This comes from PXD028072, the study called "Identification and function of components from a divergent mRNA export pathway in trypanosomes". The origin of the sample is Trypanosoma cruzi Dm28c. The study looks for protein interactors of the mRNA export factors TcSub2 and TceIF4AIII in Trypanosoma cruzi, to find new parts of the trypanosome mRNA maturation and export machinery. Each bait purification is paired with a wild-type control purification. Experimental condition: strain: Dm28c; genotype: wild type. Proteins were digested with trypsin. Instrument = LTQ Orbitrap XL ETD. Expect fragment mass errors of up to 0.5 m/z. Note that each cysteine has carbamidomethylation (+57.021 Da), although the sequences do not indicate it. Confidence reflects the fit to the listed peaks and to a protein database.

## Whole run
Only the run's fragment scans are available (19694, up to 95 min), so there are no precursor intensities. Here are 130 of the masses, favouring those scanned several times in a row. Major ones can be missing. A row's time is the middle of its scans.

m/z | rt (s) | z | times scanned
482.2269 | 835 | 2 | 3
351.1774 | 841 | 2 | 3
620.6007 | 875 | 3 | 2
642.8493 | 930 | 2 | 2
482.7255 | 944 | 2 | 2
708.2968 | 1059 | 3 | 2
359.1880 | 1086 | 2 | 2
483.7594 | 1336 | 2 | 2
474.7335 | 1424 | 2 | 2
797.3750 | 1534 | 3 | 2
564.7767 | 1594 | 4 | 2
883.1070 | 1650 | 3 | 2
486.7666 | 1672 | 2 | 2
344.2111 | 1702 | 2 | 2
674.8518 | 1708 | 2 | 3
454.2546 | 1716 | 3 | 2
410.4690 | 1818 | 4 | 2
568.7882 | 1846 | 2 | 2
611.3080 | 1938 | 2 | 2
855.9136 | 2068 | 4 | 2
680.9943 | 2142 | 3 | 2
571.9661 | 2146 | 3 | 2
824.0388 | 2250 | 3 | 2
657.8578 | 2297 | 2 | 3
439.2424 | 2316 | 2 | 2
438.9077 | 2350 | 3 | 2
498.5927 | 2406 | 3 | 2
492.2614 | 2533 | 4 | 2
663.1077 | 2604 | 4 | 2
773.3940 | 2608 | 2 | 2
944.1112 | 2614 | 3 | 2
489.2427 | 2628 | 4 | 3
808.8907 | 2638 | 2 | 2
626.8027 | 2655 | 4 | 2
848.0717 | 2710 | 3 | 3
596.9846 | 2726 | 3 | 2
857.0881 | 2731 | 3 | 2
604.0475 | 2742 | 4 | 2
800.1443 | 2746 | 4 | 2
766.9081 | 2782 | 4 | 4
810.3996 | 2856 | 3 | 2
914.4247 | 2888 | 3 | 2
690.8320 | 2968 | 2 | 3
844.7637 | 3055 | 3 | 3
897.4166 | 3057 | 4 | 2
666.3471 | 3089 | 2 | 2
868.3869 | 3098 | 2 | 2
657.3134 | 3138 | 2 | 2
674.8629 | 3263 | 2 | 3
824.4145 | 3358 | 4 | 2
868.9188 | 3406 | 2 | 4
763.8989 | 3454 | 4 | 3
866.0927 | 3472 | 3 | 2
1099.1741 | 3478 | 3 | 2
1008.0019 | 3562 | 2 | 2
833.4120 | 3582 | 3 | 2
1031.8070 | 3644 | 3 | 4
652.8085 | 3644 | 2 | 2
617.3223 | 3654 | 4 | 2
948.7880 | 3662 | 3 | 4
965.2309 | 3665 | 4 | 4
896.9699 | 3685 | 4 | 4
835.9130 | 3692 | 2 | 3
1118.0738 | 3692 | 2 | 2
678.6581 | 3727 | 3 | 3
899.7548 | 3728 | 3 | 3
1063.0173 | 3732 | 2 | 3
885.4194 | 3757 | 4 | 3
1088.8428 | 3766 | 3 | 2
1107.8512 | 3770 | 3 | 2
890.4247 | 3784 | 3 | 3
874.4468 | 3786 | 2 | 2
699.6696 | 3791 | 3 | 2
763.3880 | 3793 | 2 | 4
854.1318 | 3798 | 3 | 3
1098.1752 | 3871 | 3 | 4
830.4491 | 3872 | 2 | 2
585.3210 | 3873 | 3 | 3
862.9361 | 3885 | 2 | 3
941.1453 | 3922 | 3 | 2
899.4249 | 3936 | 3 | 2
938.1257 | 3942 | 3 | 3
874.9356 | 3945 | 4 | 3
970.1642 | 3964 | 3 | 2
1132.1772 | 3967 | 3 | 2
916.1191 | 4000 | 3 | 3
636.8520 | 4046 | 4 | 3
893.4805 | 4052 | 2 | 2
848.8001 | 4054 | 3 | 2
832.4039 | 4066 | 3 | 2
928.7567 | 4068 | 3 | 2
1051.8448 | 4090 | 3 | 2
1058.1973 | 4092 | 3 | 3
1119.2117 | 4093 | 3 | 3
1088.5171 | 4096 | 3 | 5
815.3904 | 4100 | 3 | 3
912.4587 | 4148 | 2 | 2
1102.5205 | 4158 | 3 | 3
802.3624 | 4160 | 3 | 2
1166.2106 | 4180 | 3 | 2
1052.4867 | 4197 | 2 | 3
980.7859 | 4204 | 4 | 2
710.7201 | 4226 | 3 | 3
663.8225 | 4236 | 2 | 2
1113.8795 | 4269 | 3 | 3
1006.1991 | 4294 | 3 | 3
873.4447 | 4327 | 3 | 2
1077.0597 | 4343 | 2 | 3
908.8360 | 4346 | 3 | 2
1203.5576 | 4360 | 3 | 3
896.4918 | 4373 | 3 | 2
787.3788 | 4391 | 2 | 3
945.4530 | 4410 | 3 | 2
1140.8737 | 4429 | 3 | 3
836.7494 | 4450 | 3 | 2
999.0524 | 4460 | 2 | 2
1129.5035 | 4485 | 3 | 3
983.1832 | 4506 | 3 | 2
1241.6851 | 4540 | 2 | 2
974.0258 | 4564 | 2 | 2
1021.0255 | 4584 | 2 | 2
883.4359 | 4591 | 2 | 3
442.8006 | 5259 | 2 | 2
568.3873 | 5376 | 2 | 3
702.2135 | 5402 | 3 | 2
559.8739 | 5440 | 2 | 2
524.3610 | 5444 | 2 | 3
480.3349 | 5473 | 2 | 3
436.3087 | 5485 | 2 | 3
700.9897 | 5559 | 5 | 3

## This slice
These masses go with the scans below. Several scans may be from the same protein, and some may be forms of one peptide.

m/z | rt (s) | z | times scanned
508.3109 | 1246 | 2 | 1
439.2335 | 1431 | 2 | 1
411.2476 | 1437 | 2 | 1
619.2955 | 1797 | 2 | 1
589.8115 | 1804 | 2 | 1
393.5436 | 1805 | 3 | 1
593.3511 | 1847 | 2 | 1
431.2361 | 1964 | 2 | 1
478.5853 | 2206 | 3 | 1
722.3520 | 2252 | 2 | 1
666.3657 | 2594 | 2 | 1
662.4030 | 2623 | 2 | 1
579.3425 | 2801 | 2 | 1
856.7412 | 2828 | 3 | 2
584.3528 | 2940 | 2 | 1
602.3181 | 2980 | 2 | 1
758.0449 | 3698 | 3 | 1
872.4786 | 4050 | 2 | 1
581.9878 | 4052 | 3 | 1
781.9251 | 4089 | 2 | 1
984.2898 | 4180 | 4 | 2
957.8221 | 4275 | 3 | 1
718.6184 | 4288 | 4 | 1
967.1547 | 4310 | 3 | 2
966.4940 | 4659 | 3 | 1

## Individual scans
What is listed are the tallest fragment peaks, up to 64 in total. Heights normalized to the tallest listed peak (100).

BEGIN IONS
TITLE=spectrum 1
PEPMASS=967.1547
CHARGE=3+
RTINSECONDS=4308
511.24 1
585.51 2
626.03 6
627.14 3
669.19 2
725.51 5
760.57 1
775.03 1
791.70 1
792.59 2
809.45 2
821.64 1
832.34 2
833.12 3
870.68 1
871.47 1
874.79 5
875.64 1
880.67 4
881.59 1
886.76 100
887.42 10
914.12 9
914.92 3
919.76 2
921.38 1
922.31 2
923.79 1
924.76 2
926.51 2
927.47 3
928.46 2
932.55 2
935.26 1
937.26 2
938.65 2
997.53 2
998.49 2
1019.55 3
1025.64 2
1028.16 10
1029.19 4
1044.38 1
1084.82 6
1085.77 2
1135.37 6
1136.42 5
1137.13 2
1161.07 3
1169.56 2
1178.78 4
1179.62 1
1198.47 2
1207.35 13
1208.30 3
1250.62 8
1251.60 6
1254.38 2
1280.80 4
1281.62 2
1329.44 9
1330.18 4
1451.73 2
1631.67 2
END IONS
Peak assignments: none made
Match: none found

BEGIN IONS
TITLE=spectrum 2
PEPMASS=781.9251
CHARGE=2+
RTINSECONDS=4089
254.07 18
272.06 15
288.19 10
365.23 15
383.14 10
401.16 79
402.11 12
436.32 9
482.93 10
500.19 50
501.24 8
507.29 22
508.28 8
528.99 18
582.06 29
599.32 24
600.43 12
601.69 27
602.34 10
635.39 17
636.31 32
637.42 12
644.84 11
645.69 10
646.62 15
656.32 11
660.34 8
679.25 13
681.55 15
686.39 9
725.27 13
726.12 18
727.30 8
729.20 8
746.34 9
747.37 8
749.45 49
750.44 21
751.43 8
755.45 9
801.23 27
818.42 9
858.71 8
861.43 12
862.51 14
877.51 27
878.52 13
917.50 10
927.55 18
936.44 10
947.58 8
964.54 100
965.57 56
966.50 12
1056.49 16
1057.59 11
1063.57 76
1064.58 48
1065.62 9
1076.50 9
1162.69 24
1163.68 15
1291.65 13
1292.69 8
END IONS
Peak assignments:
365.23: y_3 +FAK
436.32: y_4 +A
507.29: y_5 +A
636.31: y_6 +E
749.45: y_7 +L
877.51: y_8 +K
964.54: y_9 +S
482.93: y_9^2
1063.57: y_10 +V
1162.69: y_11 +V
582.06: y_11^2
1291.65: y_12 +E
646.62: y_12^2
272.06: b_3 +[Acetyl]-ASA
401.16: b_4 +E
500.19: b_5 +V
599.32: b_6 +V
686.39: b_7 +S
927.55: b_9 +KL
1056.49: b_10 +E
254.07: b_3-H2O
383.14: b_4-H2O
402.11: b_4 M+1
501.24: b_5 M+1
508.28: y_5 M+1
600.43: b_6 M+1
637.42: y_6 M+1
750.44: y_7 M+1
878.52: y_8 M+1
965.57: y_9 M+1
1057.59: b_10 M+1
1064.58: y_10 M+1
1163.68: y_11 M+1
1292.69: y_12 M+1
Match: [Acetyl]-ASAEVVSKLEAAFAK
Estimated confidence: 99%
Close rivals: none

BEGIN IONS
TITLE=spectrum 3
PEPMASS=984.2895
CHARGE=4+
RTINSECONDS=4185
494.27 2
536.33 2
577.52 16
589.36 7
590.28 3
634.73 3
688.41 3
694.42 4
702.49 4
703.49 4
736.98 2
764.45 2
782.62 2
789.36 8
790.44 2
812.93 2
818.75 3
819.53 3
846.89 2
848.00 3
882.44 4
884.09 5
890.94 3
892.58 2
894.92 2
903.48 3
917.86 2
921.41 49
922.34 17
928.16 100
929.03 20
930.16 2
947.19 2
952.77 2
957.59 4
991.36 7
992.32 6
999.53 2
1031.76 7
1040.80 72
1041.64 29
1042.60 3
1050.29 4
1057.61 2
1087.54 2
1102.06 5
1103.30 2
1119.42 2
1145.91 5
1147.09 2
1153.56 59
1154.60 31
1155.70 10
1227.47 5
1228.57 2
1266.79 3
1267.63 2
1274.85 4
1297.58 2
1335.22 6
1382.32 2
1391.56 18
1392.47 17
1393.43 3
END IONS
Peak assignments:
789.36: y_7
999.53: y_9 +PL
1153.56: y_11 +PG
1266.79: y_12 +I
991.36: b_19^2
1040.80: b_20^2 +V
1145.91: b_22^2 +PL
1227.47: b_23^2 +Y
1391.56: b_26^2 +SQI
577.52: y_5 or y_11^2
928.16: b_26^3 or y_17^2
790.44: y_7 M+1
1154.60: y_11 M+1
1267.63: y_12 M+1
Match: HPLVVPYVPVVGGHSDITIVPLYSQIPGPLPDESTLK
Estimated confidence: 90%
Close rivals: none

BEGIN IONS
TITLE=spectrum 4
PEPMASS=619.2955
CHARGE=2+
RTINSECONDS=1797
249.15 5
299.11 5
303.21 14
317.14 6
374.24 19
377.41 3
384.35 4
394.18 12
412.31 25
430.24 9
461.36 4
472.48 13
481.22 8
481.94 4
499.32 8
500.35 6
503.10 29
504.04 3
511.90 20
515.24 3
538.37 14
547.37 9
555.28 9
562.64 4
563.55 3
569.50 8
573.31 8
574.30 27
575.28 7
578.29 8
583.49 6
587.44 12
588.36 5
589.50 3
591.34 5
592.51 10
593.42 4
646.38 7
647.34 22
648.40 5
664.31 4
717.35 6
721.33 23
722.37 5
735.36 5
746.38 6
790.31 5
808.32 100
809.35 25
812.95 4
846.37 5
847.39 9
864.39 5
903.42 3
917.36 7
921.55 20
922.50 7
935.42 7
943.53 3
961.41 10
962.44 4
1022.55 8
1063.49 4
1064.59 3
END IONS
Peak assignments:
303.21: y_3 +GAR
374.24: y_4 +A
574.30: y_6 +AE
721.33: y_7 +M[Oxidation]
808.32: y_8 +S
921.55: y_9 +L
461.36: y_9^2
1022.55: y_10 +T
511.90: y_10^2
547.37: y_11^2 +A
317.14: b_4
430.24: b_5 +L
664.31: b_7 +SM[Oxidation]
735.36: b_8 +A
864.39: b_9 +E
935.42: b_10 +A
1063.49: b_12 +GA
790.31: y_8-H2O
903.42: y_9-H2O
538.37: y_11-H2O^2
299.11: b_4-H2O
412.31: b_5-H2O
499.32: b_6-H2O
646.38: b_7-H2O
717.35: b_8-H2O
846.37: b_9-H2O
917.36: b_10-H2O
575.28: y_6 M+1
722.37: y_7 M+1
809.35: y_8 M+1
922.50: y_9 M+1
1064.59: b_12 M+1
Match: GSATLSM[Oxidation]AEAGAR
Estimated confidence: 99%
Close rivals: none

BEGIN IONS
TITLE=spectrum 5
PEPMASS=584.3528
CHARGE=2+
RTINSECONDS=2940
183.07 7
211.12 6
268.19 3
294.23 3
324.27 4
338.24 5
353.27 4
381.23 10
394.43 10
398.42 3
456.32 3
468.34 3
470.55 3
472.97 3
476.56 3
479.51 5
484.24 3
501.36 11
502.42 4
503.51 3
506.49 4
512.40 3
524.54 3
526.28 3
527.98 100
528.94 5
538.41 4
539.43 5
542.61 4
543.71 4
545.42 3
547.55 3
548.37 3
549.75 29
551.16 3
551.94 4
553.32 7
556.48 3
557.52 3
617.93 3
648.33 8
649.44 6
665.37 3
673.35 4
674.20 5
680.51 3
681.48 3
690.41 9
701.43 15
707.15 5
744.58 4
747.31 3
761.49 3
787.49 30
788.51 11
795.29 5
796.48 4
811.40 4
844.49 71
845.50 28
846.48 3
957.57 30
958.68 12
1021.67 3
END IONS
Peak assignments:
690.41: y_6
787.49: y_7 +P
394.43: y_7^2
844.49: y_8 +G
957.57: y_9 +I
527.98: y_10^2 +P
211.12: b_2 +LP
324.27: b_3 +I
381.23: b_4 +G
1021.67: b_10
673.35: y_6-NH3
183.07: a_2
353.27: a_4
788.51: y_7 M+1
845.50: y_8 M+1
958.68: y_9 M+1
Match: LPIGPITTVEK
Estimated confidence: 99%
Close rivals: none

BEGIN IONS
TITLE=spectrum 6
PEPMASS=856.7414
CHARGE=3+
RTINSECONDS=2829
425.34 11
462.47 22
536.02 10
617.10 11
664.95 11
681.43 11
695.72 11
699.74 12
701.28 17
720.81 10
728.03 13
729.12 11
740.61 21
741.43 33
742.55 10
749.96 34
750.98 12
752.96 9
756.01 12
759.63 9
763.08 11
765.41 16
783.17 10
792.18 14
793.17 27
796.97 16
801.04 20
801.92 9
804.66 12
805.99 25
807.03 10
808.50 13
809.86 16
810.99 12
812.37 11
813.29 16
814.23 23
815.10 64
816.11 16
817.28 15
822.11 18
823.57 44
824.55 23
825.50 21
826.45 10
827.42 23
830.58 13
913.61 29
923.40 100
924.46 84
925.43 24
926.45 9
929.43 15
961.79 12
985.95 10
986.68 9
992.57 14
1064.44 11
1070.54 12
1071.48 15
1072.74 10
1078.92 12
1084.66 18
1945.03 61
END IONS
Peak assignments:
425.34: y_3 +SYR
923.40: y_8
462.47: y_8^2
1070.54: y_9 +F
536.02: y_9^2
699.74: b_14^2
749.96: b_15^2 +T
823.57: b_16^2 +F
1072.74: b_21^2
Match: FAVSSAHPINDSGNTFPSSNISYR
Estimated confidence: 85%
Close rivals: none of these (15%)

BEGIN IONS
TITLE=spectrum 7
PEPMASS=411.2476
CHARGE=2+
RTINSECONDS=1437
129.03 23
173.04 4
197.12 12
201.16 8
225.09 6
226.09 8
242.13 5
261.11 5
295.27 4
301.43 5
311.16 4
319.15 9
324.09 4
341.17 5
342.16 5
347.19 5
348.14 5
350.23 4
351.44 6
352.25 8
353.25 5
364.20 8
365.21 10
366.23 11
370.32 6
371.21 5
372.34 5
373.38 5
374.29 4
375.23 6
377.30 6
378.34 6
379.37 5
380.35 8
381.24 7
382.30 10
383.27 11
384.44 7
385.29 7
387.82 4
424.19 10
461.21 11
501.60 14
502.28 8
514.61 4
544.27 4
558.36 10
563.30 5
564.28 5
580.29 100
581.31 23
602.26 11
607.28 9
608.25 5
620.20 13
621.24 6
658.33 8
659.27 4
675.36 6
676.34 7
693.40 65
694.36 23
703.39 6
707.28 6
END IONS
Peak assignments:
261.11: y_2 +NK
424.19: y_3 +Y
580.29: y_5 +GV
693.40: y_6 +I
242.13: b_2 +KI
129.03: y_1-H2O
563.30: y_5-NH3
676.34: y_6-NH3
225.09: b_2-NH3
380.35: b_4-H2O
544.27: b_5-NH3
658.33: b_6-NH3
581.31: y_5 M+1
659.27: b_6-NH3 M+1
694.36: y_6 M+1
Match: KIGVYNK
Estimated confidence: 98%
Close rivals: none

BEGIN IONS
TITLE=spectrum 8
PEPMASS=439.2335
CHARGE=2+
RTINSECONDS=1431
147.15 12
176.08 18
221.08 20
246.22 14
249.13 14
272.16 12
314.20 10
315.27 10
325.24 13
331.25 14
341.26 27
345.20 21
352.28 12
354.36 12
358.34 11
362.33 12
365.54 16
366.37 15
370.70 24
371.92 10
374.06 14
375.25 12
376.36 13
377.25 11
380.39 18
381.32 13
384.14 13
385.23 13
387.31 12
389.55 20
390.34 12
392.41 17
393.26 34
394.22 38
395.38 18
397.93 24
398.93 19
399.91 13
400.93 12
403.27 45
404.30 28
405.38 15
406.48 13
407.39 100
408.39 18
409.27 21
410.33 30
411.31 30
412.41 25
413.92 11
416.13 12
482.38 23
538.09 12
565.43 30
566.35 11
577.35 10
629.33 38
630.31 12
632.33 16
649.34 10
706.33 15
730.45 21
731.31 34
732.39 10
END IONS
Peak assignments:
147.15: y_1 +K
246.22: y_2 +V
345.20: y_3 +V
482.38: y_4 +H
629.33: y_5 +M[Oxidation]
730.45: y_6 +T
249.13: b_2 +FT
632.33: b_5 +M[Oxidation]HV
731.31: b_6 +V
221.08: a_2
630.31: y_5 M+1
732.39: b_6 M+1
Match: FTM[Oxidation]HVVK
Estimated confidence: 99%
Close rivals: none

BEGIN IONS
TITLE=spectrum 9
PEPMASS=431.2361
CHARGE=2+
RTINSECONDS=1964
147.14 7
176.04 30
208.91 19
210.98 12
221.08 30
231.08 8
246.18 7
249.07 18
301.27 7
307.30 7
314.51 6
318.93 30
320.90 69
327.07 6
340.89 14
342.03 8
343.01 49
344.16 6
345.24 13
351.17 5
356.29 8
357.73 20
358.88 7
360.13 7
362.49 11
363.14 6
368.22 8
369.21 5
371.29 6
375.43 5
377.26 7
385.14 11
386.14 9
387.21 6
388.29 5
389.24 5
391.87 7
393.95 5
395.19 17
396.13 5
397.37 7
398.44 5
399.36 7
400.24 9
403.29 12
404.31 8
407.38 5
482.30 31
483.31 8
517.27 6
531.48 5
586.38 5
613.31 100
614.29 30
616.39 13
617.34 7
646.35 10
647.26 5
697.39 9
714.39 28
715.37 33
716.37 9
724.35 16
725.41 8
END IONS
Against scan 8, this peptide measures about 15.99 Da lighter. Shared peaks include that scan's b_2, y_1, y_2, y_3 and y_4. Moved by the same mass: that scan's b_5 to 616.39, b_6 to 715.37, y_5 to 613.31, y_6 to 714.39.
Peak assignments:
147.14: y_1 +K
246.18: y_2 +V
345.24: y_3 +V
482.30: y_4 +H
613.31: y_5 +M
714.39: y_6 +T
357.73: y_6^2
249.07: b_2 +FT
517.27: b_4 +MH
616.39: b_5 +V
715.37: b_6 +V
231.08: b_2-H2O
221.08: a_2
697.39: y_6-NH3 or b_6-H2O
483.31: y_4 M+1
614.29: y_5 M+1
617.34: b_5 M+1
716.37: b_6 M+1
Match: FTMHVVK
Estimated confidence: 99%
Close rivals: none

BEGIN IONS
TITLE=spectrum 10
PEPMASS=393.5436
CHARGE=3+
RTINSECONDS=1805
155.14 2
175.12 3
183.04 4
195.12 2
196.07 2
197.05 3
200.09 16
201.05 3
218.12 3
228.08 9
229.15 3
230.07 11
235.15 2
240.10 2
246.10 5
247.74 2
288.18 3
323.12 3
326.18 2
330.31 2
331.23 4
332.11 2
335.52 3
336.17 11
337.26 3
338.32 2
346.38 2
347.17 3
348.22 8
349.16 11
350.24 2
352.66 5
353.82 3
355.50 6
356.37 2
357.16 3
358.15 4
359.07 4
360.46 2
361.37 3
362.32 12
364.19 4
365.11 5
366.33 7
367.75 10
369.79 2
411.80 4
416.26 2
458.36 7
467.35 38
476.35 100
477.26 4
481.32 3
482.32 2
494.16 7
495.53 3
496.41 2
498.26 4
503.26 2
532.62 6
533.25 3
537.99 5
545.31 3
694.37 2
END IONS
Peak assignments:
175.12: y_1 +R
246.10: y_2 +A
476.35: y_8^2
228.08: b_2 +NI
357.16: b_3 +E
467.35: b_8^2
200.09: a_2
Match: NIEKAETFAR
Estimated confidence: 99%
Close rivals: none

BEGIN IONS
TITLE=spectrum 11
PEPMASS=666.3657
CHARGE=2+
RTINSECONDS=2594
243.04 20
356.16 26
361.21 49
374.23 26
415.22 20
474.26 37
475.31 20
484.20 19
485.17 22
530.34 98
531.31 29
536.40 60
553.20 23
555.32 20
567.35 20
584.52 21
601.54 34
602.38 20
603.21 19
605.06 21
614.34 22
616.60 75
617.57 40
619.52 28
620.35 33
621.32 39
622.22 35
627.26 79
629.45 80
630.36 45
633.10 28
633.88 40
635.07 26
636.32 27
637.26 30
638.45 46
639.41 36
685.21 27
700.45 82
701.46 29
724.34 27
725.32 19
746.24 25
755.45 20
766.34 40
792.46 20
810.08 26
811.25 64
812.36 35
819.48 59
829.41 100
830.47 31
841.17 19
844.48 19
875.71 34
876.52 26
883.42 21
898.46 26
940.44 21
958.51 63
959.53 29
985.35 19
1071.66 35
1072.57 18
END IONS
Peak assignments:
530.34: y_5
629.45: y_6 +V
700.45: y_7 +A
829.41: y_8 +E
415.22: y_8^2
958.51: y_9 +E
1071.66: y_10 +L
536.40: y_10^2
243.04: b_2-H2O
356.16: b_3-H2O
485.17: b_4-H2O
685.21: b_6-H2O
940.44: b_9-H2O
374.23: y_3 or b_3
531.31: y_5 M+1
701.46: y_7 M+1
830.47: y_8 M+1
959.53: y_9 M+1
1072.57: y_10 M+1
Match: EMLEEAVGVVKK
Estimated confidence: 99%
Close rivals: none

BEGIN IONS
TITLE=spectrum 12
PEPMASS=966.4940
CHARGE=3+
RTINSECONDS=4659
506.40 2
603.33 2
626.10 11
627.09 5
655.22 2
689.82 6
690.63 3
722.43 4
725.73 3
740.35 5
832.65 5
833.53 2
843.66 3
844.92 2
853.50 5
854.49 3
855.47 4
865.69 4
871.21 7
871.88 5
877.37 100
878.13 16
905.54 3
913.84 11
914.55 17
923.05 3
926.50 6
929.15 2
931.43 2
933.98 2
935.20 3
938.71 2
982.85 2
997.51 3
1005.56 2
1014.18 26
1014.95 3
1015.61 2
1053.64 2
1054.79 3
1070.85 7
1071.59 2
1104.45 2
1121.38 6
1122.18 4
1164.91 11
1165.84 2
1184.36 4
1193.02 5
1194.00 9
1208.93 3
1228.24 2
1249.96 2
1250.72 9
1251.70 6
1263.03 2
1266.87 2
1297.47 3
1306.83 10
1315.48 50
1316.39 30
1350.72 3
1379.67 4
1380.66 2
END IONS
Peak assignments:
855.47: y_7
926.50: y_8 +A
997.51: y_9 +A
1250.72: y_12 +PGV
626.10: y_12^2
689.82: y_14^2 +GA
832.65: y_17^2 +DVA
913.84: y_18^2 +Y
1014.18: y_20^2 +SL
1164.91: y_23^2 +STL
1193.02: y_24^2 +G
1266.87: y_25^2 +F
1315.48: y_26^2 +P
877.37: y_26^3
1071.59: b_10
722.43: y_6-H2O
853.50: b_8-H2O
1053.64: b_10-H2O
854.49: b_8-H2O M+1
1251.70: y_12 M+1
Match: [Delta:H(2)C(2)]-ELPFGSTLSLYDVAGAPGVAADLSHIDR
Estimated confidence: 85%
Close rivals: none of these (15%)

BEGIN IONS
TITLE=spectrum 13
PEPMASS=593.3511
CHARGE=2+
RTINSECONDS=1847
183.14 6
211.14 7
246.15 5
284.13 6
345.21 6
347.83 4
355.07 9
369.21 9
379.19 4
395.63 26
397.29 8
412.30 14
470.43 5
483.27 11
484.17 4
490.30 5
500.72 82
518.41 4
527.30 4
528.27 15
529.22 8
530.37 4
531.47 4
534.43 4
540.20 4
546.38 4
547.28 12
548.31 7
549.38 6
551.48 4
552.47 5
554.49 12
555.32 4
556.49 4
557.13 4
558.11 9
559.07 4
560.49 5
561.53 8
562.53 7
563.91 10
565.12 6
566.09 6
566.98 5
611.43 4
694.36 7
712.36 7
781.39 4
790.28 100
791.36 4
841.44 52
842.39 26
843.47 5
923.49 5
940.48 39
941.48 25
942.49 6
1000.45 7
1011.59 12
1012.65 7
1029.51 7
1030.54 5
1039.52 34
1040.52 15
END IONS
Peak assignments:
246.15: y_2 +VK
345.21: y_3 +V
1029.51: y_10
483.27: b_4
611.43: b_6 +AG
712.36: b_7 +T
841.44: b_8 +E
940.48: b_9 +V
1039.52: b_10 +V
694.36: b_7-H2O
412.30: b_8-H2O^2
923.49: b_9-NH3
1011.59: y_10-H2O or a_10
484.17: b_4 M+1
842.39: b_8 M+1
941.48: b_9 M+1
1030.54: y_10 M+1
1040.52: b_10 M+1
Match: RVQVAGTEVVK
Estimated confidence: 99%
Close rivals: none

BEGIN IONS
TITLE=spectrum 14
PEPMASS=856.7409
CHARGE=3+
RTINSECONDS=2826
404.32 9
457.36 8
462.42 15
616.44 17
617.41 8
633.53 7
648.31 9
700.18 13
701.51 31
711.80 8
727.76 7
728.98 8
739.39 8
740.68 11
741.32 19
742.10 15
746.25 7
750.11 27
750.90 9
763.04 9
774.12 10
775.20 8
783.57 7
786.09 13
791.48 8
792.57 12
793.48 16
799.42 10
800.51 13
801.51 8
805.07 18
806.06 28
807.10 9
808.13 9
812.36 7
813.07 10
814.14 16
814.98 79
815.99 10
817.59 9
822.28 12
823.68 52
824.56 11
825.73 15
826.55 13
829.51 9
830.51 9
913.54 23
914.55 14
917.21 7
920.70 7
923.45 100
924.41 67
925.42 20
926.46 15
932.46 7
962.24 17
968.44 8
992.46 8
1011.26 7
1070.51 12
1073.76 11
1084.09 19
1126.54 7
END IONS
The same precursor as scan 6 and at about the same time. The peaks in common include scan 6's b_15^2, b_16^2, y_8, y_8^2 and y_9.
Peak assignments:
739.39: y_6
923.45: y_8 +PS
462.42: y_8^2
1070.51: y_9 +F
700.18: b_7
750.11: b_15^2
823.68: b_16^2 +F
633.53: b_13-H2O^2
924.41: y_8 M+1
Match: FAVSSAHPINDSGNTFPSSNISYR
Estimated confidence: 80%
Close rivals: none of these (20%)

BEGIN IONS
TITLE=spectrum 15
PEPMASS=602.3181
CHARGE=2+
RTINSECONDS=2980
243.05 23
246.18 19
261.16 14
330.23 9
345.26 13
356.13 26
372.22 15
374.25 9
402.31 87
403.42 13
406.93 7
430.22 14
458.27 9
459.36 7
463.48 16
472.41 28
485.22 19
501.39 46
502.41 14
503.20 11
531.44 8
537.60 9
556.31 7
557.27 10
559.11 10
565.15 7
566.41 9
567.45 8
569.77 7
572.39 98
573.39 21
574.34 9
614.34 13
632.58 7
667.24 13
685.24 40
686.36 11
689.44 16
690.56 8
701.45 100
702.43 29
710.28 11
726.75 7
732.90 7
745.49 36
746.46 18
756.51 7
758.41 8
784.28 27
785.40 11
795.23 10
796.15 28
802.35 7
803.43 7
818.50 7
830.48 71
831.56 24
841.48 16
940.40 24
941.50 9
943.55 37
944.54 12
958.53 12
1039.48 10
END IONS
Relative to scan 11, this peptide measures about 128.10 Da lighter. Moved by the same mass: that scan's y_5 to 402.31 (y_4 here), y_6 to 501.39 (y_5 here), y_7 to 572.39 (y_6 here), y_8 to 701.45 (y_7 here), y_9 to 830.48 (y_8 here).
Peak assignments:
246.18: y_2 +VK
345.26: y_3 +V
402.31: y_4 +G
501.39: y_5 +V
572.39: y_6 +A
701.45: y_7 +E
830.48: y_8 +E
943.55: y_9 +L
472.41: y_9^2
261.16: b_2 +EM
374.25: b_3 +L
503.20: b_4 +E
802.35: b_7 +EAV
958.53: b_9 +GV
406.93: y_8-H2O^2
243.05: b_2-H2O
356.13: b_3-H2O
485.22: b_4-H2O
614.34: b_5-H2O
685.24: b_6-H2O
784.28: b_7-H2O
841.48: b_8-H2O
940.40: b_9-H2O
1039.48: b_10-H2O
403.42: y_4 M+1
502.41: y_5 M+1
573.39: y_6 M+1
686.36: b_6-H2O M+1
702.43: y_7 M+1
785.40: b_7-H2O M+1
831.56: y_8 M+1
941.50: b_9-H2O M+1
944.54: y_9 M+1
Match: EMLEEAVGVVK
Estimated confidence: 99%
Close rivals: none

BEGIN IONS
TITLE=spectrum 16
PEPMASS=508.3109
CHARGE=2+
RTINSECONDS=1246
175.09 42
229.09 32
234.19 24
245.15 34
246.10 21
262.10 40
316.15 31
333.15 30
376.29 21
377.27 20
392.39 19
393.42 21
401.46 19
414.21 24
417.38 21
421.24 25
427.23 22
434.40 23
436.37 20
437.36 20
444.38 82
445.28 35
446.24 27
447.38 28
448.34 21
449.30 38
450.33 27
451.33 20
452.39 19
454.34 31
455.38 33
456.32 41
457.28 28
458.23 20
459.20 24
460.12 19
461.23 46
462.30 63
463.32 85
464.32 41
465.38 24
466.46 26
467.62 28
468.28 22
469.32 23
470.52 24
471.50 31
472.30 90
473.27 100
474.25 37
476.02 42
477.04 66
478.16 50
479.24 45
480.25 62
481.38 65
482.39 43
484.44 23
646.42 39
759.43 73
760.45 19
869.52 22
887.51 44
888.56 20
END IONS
Peak assignments:
646.42: y_6
759.43: y_7 +L
887.51: y_8 +K
444.38: y_8^2
869.52: b_8
229.09: a_2
760.45: y_7 M+1
888.56: y_8 M+1
Match: KKLEEVAAK
Estimated confidence: 40%
Close rivals: none of these (60%)

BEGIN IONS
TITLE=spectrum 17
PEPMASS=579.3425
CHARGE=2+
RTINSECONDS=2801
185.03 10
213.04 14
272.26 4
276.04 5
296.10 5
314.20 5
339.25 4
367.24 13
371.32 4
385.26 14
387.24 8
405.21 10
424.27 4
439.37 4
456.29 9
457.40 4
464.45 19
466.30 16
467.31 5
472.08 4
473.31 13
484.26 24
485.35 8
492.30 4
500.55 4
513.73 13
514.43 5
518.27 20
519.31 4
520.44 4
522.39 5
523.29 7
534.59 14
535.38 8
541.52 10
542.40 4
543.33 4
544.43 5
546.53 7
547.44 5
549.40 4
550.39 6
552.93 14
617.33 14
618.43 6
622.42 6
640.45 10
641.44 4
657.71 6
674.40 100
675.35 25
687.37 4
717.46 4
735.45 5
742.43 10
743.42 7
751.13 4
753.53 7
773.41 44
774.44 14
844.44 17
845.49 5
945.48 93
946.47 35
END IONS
Peak assignments:
276.04: y_2 +EK
405.21: y_3 +E
518.27: y_4 +I
617.33: y_5 +V
674.40: y_6 +G
773.41: y_7 +V
844.44: y_8 +A
945.48: y_9 +T
473.31: y_9^2
213.04: b_2 +LV
314.20: b_3 +T
385.26: b_4 +A
484.26: b_5 +V
640.45: b_7 +GV
753.53: b_8 +I
296.10: b_3-H2O
367.24: b_4-H2O
466.30: b_5-H2O
523.29: b_6-H2O
622.42: b_7-H2O
735.45: b_8-H2O
185.03: a_2
456.29: a_5
467.31: b_5-H2O M+1
485.35: b_5 M+1
519.31: y_4 M+1
618.43: y_5 M+1
641.44: b_7 M+1
675.35: y_6 M+1
774.44: y_7 M+1
845.49: y_8 M+1
946.47: y_9 M+1
Match: LVTAVGVIEEK
Estimated confidence: 99%
Close rivals: none

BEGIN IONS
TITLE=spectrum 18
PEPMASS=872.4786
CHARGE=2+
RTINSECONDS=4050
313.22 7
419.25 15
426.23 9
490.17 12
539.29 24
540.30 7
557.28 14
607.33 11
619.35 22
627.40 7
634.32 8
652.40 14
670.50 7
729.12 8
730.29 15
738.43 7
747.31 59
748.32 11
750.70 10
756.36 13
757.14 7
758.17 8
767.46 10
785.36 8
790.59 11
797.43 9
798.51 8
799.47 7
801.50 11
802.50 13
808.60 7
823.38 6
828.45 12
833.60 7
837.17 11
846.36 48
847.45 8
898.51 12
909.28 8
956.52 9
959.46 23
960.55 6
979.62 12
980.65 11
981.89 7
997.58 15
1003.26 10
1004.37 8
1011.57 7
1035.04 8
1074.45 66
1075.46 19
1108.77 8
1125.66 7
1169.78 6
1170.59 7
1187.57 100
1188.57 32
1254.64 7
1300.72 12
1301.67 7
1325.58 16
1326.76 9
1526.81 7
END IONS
Peak assignments:
419.25: y_4
490.17: y_5 +A
619.35: y_6 +E
747.31: y_7 +Q
846.36: y_8 +V
959.46: y_9 +L
1074.45: y_10 +D
1187.57: y_11 +L
1300.72: y_12 +I
557.28: b_5
670.50: b_6 +L
785.36: b_7 +D
898.51: b_8 +L
997.58: b_9 +V
1125.66: b_10 +Q
1254.64: b_11 +E
1325.58: b_12 +A
1526.81: b_14 +SN
730.29: y_7-NH3
828.45: y_8-H2O
1170.59: y_11-NH3
756.36: y_14-H2O^2
426.23: b_4-H2O
539.29: b_5-H2O
652.40: b_6-H2O
767.46: b_7-H2O
979.62: b_9-H2O
748.32: y_7 M+1
847.45: y_8 M+1
960.55: y_9 M+1
1075.46: y_10 M+1
1188.57: y_11 M+1
1301.67: y_12 M+1
1326.76: b_12 M+1
Match: LTQTILDLVQEASNAK
Estimated confidence: 99%
Close rivals: none

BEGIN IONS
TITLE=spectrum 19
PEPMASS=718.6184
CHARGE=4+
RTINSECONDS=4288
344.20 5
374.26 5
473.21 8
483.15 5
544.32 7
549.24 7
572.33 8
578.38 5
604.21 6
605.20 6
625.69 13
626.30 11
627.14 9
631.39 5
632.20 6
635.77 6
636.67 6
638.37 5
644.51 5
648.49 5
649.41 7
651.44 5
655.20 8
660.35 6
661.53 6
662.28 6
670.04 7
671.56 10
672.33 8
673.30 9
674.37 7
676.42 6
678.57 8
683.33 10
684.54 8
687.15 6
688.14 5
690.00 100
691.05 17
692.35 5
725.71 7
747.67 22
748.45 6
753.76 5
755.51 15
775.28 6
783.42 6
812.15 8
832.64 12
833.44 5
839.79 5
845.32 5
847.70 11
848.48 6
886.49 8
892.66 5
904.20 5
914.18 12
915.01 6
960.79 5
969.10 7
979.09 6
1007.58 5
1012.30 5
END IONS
Relative to scan 12, this peptide measures about 26.02 Da lighter. Shared peaks include scan 12's y_14^2, y_17^2 and y_18^2.
Peak assignments:
690.00: y_14^2
832.64: y_17^2 +DVA
914.18: y_18^2 +Y
544.32: b_5
631.39: b_6 +S
845.32: b_8 +TL
747.67: b_14^2
Match: ELPFGSTLSLYDVAGAPGVAADLSHIDR
Estimated confidence: 90%
Close rivals: none

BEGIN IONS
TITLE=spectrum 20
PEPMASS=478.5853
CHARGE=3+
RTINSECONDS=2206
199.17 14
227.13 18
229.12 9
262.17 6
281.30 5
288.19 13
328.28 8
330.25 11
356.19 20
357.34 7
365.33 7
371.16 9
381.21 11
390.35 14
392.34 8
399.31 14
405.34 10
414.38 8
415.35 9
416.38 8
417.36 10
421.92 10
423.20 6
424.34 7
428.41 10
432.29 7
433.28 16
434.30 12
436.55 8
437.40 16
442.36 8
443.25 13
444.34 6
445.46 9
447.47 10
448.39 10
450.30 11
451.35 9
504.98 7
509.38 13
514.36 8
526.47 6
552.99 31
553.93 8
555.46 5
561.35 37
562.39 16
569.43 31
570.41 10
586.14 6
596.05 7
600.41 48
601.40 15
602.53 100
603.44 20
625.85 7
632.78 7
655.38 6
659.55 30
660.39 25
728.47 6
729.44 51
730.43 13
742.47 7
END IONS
Peak assignments:
288.19: y_2 +LR
417.36: y_3 +E
561.35: y_5 +SG
281.30: y_5^2
390.35: y_7^2 +SM
526.47: b_5
655.38: b_6 +E
328.28: b_6^2
742.47: b_7 +S
437.40: b_8^2 +M
509.38: b_10^2 or b_5-NH3
562.39: y_5 M+1
Match: VKGQLESMSGELR
Estimated confidence: 99%
Close rivals: none

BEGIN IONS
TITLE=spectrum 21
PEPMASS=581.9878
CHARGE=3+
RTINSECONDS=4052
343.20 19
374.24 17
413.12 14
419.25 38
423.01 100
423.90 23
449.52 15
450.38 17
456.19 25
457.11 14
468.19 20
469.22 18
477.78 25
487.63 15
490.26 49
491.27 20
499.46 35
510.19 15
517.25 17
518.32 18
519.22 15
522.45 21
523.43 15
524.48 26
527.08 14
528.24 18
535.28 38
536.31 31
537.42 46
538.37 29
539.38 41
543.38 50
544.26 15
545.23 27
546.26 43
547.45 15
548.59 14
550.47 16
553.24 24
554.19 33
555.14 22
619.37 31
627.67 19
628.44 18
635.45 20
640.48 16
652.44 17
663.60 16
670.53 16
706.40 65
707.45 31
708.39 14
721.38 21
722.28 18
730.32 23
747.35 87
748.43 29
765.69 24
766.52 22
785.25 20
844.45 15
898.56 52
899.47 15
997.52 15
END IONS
Same neutral mass as scan 18, in a different charge state and at about the same time. Shared peaks include scan 18's b_6, b_8, b_9, y_4, y_5, y_6 and y_7.
Peak assignments:
419.25: y_4
490.26: y_5 +A
619.37: y_6 +E
747.35: y_7 +Q
374.24: y_7^2
765.69: y_14^2
343.20: b_3 +LTQ
670.53: b_6 +TIL
898.56: b_8 +DL
997.52: b_9 +V
499.46: b_9^2
663.60: b_12^2 +QEA
730.32: y_7-NH3
539.38: b_5-H2O
652.44: b_6-H2O
491.27: y_5 M+1
748.43: y_7 M+1
899.47: b_8 M+1
Match: LTQTILDLVQEASNAK
Estimated confidence: 99%
Close rivals: none

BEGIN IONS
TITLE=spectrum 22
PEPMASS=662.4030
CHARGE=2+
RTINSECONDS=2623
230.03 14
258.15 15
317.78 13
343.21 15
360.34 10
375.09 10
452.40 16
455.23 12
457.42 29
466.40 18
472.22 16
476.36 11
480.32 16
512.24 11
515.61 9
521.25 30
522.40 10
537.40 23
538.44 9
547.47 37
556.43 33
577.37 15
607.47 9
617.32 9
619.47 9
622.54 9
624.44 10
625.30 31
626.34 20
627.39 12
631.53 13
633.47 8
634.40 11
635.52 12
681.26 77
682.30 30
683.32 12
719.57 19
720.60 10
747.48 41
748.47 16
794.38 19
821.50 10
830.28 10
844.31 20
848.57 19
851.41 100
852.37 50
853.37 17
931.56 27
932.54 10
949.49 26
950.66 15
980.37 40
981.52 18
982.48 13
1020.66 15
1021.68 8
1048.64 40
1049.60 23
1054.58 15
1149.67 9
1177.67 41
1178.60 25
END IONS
Compared with scan 5, this peptide measures about 156.10 Da heavier. Moved by the same mass: scan 5's b_3 to 480.32 (b_4 here), b_4 to 537.40 (b_5 here), b_10 to 1177.67 (b_11 here).
Peak assignments:
375.09: y_3 +VEK
476.36: y_4 +T
577.37: y_5 +T
1054.58: y_10
480.32: b_4
537.40: b_5 +G
634.40: b_6 +P
747.48: b_7 +I
848.57: b_8 +T
949.49: b_9 +T
1048.64: b_10 +V
1177.67: b_11 +E
258.15: y_2-H2O
617.32: b_6-NH3
931.56: b_9-H2O
452.40: a_4
1020.66: a_10
1149.67: y_11-H2O or a_11
538.44: b_5 M+1
748.47: b_7 M+1
950.66: b_9 M+1
1049.60: b_10 M+1
1178.60: b_11 M+1
Match: RLPIGPITTVEK
Estimated confidence: 99%
Close rivals: none

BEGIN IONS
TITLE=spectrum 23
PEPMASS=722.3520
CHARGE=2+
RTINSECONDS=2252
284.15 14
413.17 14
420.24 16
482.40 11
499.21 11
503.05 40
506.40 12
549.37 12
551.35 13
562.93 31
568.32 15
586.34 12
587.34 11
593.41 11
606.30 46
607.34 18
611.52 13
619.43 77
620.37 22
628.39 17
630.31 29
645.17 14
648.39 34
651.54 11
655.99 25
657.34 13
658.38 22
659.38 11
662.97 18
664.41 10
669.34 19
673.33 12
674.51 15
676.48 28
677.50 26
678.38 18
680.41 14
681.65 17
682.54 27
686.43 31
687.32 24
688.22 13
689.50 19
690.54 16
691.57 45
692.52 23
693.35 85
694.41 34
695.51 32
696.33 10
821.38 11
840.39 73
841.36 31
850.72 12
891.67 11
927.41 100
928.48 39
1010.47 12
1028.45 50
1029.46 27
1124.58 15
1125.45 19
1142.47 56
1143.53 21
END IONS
Peak assignments:
420.24: y_4
549.37: y_5 +E
606.30: y_6 +G
693.35: y_7 +S
840.39: y_8 +F
927.41: y_9 +S
1028.45: y_10 +T
1142.47: y_11 +N
628.39: y_12^2 +L
1125.45: b_11
1010.47: y_10-H2O
284.15: b_3-H2O
499.21: b_5-H2O
586.34: b_6-H2O
821.38: b_8-NH3
607.34: y_6 M+1
694.41: y_7 M+1
841.36: y_8 M+1
928.48: y_9 M+1
1029.46: y_10 M+1
1143.53: y_11 M+1
Match: TSLNTSFSGETTAK
Estimated confidence: 99%
Close rivals: none

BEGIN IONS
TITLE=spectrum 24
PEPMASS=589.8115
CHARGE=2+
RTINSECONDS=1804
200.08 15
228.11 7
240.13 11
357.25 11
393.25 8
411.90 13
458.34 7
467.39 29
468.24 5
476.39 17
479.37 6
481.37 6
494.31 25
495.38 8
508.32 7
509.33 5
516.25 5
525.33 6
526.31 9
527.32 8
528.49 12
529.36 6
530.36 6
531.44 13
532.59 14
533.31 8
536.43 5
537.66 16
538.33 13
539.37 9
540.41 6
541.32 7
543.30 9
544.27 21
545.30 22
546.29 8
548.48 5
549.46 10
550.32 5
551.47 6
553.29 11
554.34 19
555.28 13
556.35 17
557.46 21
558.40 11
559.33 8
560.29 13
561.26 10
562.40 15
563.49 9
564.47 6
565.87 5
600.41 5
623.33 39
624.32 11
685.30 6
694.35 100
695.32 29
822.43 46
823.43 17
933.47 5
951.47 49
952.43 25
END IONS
Peak assignments:
393.25: y_3 +FAR
494.31: y_4 +T
623.33: y_5 +E
694.35: y_6 +A
822.43: y_7 +K
411.90: y_7^2
951.47: y_8 +E
476.39: y_8^2
357.25: b_3 +NIE
556.35: b_5 +KA
685.30: b_6 +E
538.33: b_5-H2O
200.08: a_2
495.38: y_4 M+1
624.32: y_5 M+1
695.32: y_6 M+1
823.43: y_7 M+1
952.43: y_8 M+1
Match: NIEKAETFAR
Estimated confidence: 99%
Close rivals: none

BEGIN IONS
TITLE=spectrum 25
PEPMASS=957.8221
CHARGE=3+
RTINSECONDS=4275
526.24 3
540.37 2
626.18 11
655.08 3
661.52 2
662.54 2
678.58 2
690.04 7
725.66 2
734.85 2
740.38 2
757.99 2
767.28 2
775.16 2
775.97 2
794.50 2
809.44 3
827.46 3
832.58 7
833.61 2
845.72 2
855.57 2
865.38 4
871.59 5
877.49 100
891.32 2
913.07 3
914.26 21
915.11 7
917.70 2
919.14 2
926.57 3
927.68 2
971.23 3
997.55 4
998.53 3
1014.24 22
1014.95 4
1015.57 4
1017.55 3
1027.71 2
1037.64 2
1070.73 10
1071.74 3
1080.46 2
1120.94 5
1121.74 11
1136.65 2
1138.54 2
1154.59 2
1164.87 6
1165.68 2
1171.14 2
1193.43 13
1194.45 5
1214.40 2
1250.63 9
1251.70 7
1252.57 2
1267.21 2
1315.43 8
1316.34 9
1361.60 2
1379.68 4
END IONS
Same neutral mass as scan 19, at another charge and at about the same time. Recurring here: scan 19's y_14^2, y_17^2 and y_18^2.
Peak assignments:
855.57: y_7
926.57: y_8 +A
997.55: y_9 +A
1250.63: y_12 +PGV
626.18: y_12^2
690.04: y_14^2 +GA
725.66: y_15^2 +A
775.16: y_16^2 +V
832.58: y_17^2 +D
914.26: y_18^2 +Y
1014.24: y_20^2 +SL
1070.73: y_21^2 +L
1164.87: y_23^2 +ST
1193.43: y_24^2 +G
1315.43: y_26^2 +PF
877.49: y_26^3
526.24: b_5-H2O
827.46: b_8-H2O
927.68: y_8 M+1
998.53: y_9 M+1
1251.70: y_12 M+1
Match: ELPFGSTLSLYDVAGAPGVAADLSHIDR
Estimated confidence: 99%
Close rivals: none

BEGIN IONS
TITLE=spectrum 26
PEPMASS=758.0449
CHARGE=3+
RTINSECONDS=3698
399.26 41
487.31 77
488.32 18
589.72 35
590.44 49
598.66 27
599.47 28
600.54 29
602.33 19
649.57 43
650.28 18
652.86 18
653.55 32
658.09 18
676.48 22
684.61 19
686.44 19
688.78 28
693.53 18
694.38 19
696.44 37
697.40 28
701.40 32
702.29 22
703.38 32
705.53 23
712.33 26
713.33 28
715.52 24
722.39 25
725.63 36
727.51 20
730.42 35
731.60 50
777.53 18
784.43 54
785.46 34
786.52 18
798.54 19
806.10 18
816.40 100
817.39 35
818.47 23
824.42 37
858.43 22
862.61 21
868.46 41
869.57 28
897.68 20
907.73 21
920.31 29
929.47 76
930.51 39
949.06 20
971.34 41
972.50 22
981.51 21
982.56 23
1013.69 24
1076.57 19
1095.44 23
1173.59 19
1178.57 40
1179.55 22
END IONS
Peak assignments:
487.31: y_4
602.33: y_5 +D
701.40: y_6 +V
816.40: y_7 +D
929.47: y_8 +I
1076.57: y_9 +F
862.61: y_15^2
920.31: y_16^2 +D
696.44: b_6
868.46: b_8 +GD
981.51: b_9 +L
1095.44: b_10 +N
777.53: b_14-H2O^2
589.72: y_10^2 or b_11-H2O^2
488.32: y_4 M+1
817.39: y_7 M+1
869.57: b_8 M+1
930.51: y_8 M+1
Match: [Gln->pyro-Glu]-QPPKDFGDLNTFIDVDPDKK
Estimated confidence: 99%
Close rivals: none

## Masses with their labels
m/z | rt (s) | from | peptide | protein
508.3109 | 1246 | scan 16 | KKLEEVAAK (only a guess) | Arginine kinase (O96507), if the peptide is right
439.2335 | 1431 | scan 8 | FTM[Oxidation]HVVK | malate dehydrogenase (A0A2V2VYM0)
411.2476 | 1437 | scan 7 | KIGVYNK | malate dehydrogenase (A0A2V2VYM0)
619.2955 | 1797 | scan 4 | GSATLSM[Oxidation]AEAGAR | malate dehydrogenase (A0A2V2VYM0)
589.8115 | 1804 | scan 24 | NIEKAETFAR | malate dehydrogenase (A0A2V2VYM0)
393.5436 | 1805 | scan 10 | NIEKAETFAR | malate dehydrogenase (A0A2V2VYM0)
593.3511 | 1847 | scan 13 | RVQVAGTEVVK | malate dehydrogenase (A0A2V2VYM0)
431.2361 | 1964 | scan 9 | FTMHVVK | malate dehydrogenase (A0A2V2VYM0)
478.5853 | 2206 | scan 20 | VKGQLESMSGELR | Arginine kinase (O96507)
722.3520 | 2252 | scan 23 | TSLNTSFSGETTAK | Uncharacterized protein (V5BSK6)
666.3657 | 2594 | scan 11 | EMLEEAVGVVKK | malate dehydrogenase (A0A2V2VYM0)
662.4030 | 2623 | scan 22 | RLPIGPITTVEK | malate dehydrogenase (A0A2V2VYM0)
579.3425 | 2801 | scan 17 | LVTAVGVIEEK | Arginine kinase (O96507)
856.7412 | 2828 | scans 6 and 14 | FAVSSAHPINDSGNTFPSSNISYR | Uncharacterized protein (V5BSK6)
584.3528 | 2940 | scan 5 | LPIGPITTVEK | malate dehydrogenase (A0A2V2VYM0)
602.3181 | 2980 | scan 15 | EMLEEAVGVVK | malate dehydrogenase (A0A2V2VYM0)
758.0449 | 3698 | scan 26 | [Gln->pyro-Glu]-QPPKDFGDLNTFIDVDPDKK | Arginine kinase (O96507)
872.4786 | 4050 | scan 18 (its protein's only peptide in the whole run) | LTQTILDLVQEASNAK | H/ACA ribonucleoprotein complex subunit 2 (A0A7J6Y7V0) (rests on one peptide)
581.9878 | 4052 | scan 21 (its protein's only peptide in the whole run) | LTQTILDLVQEASNAK | H/ACA ribonucleoprotein complex subunit 2 (A0A7J6Y7V0) (rests on one peptide)
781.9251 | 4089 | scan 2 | [Acetyl]-ASAEVVSKLEAAFAK | Arginine kinase (O96507)
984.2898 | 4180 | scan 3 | HPLVVPYVPVVGGHSDITIVPLYSQIPGPLPDESTLK | a variant or close relative of malate dehydrogenase (A0A2V2VYM0)
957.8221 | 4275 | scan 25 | ELPFGSTLSLYDVAGAPGVAADLSHIDR | malate dehydrogenase (A0A2V2VYM0)
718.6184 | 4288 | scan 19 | ELPFGSTLSLYDVAGAPGVAADLSHIDR | malate dehydrogenase (A0A2V2VYM0)
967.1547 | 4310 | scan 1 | unknown | -
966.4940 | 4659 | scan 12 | [Delta:H(2)C(2)]-ELPFGSTLSLYDVAGAPGVAADLSHIDR | malate dehydrogenase (A0A2V2VYM0)

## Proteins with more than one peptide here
- Scans 2, 17, 20 and 26: 4 peptides of Arginine kinase (O96507). These scans cover residues 2-16, 99-118, 152-164 and 246-256 of its 357 residues. Scan 16 may belong here too.
- Scans 3, 4, 5, 7, 8, 9, 10, 11, 12, 13, 15, 19, 22, 24 and 25: 11 peptides of malate dehydrogenase (C4B63_4g486, A0A2V2VYM0) or of its close relatives.
- Scans 6 and 23: 2 peptides of Uncharacterized protein (TCDM_00287, V5BSK6). These scans cover residues 246-283 of its 529 residues. Scan 14 may belong here too.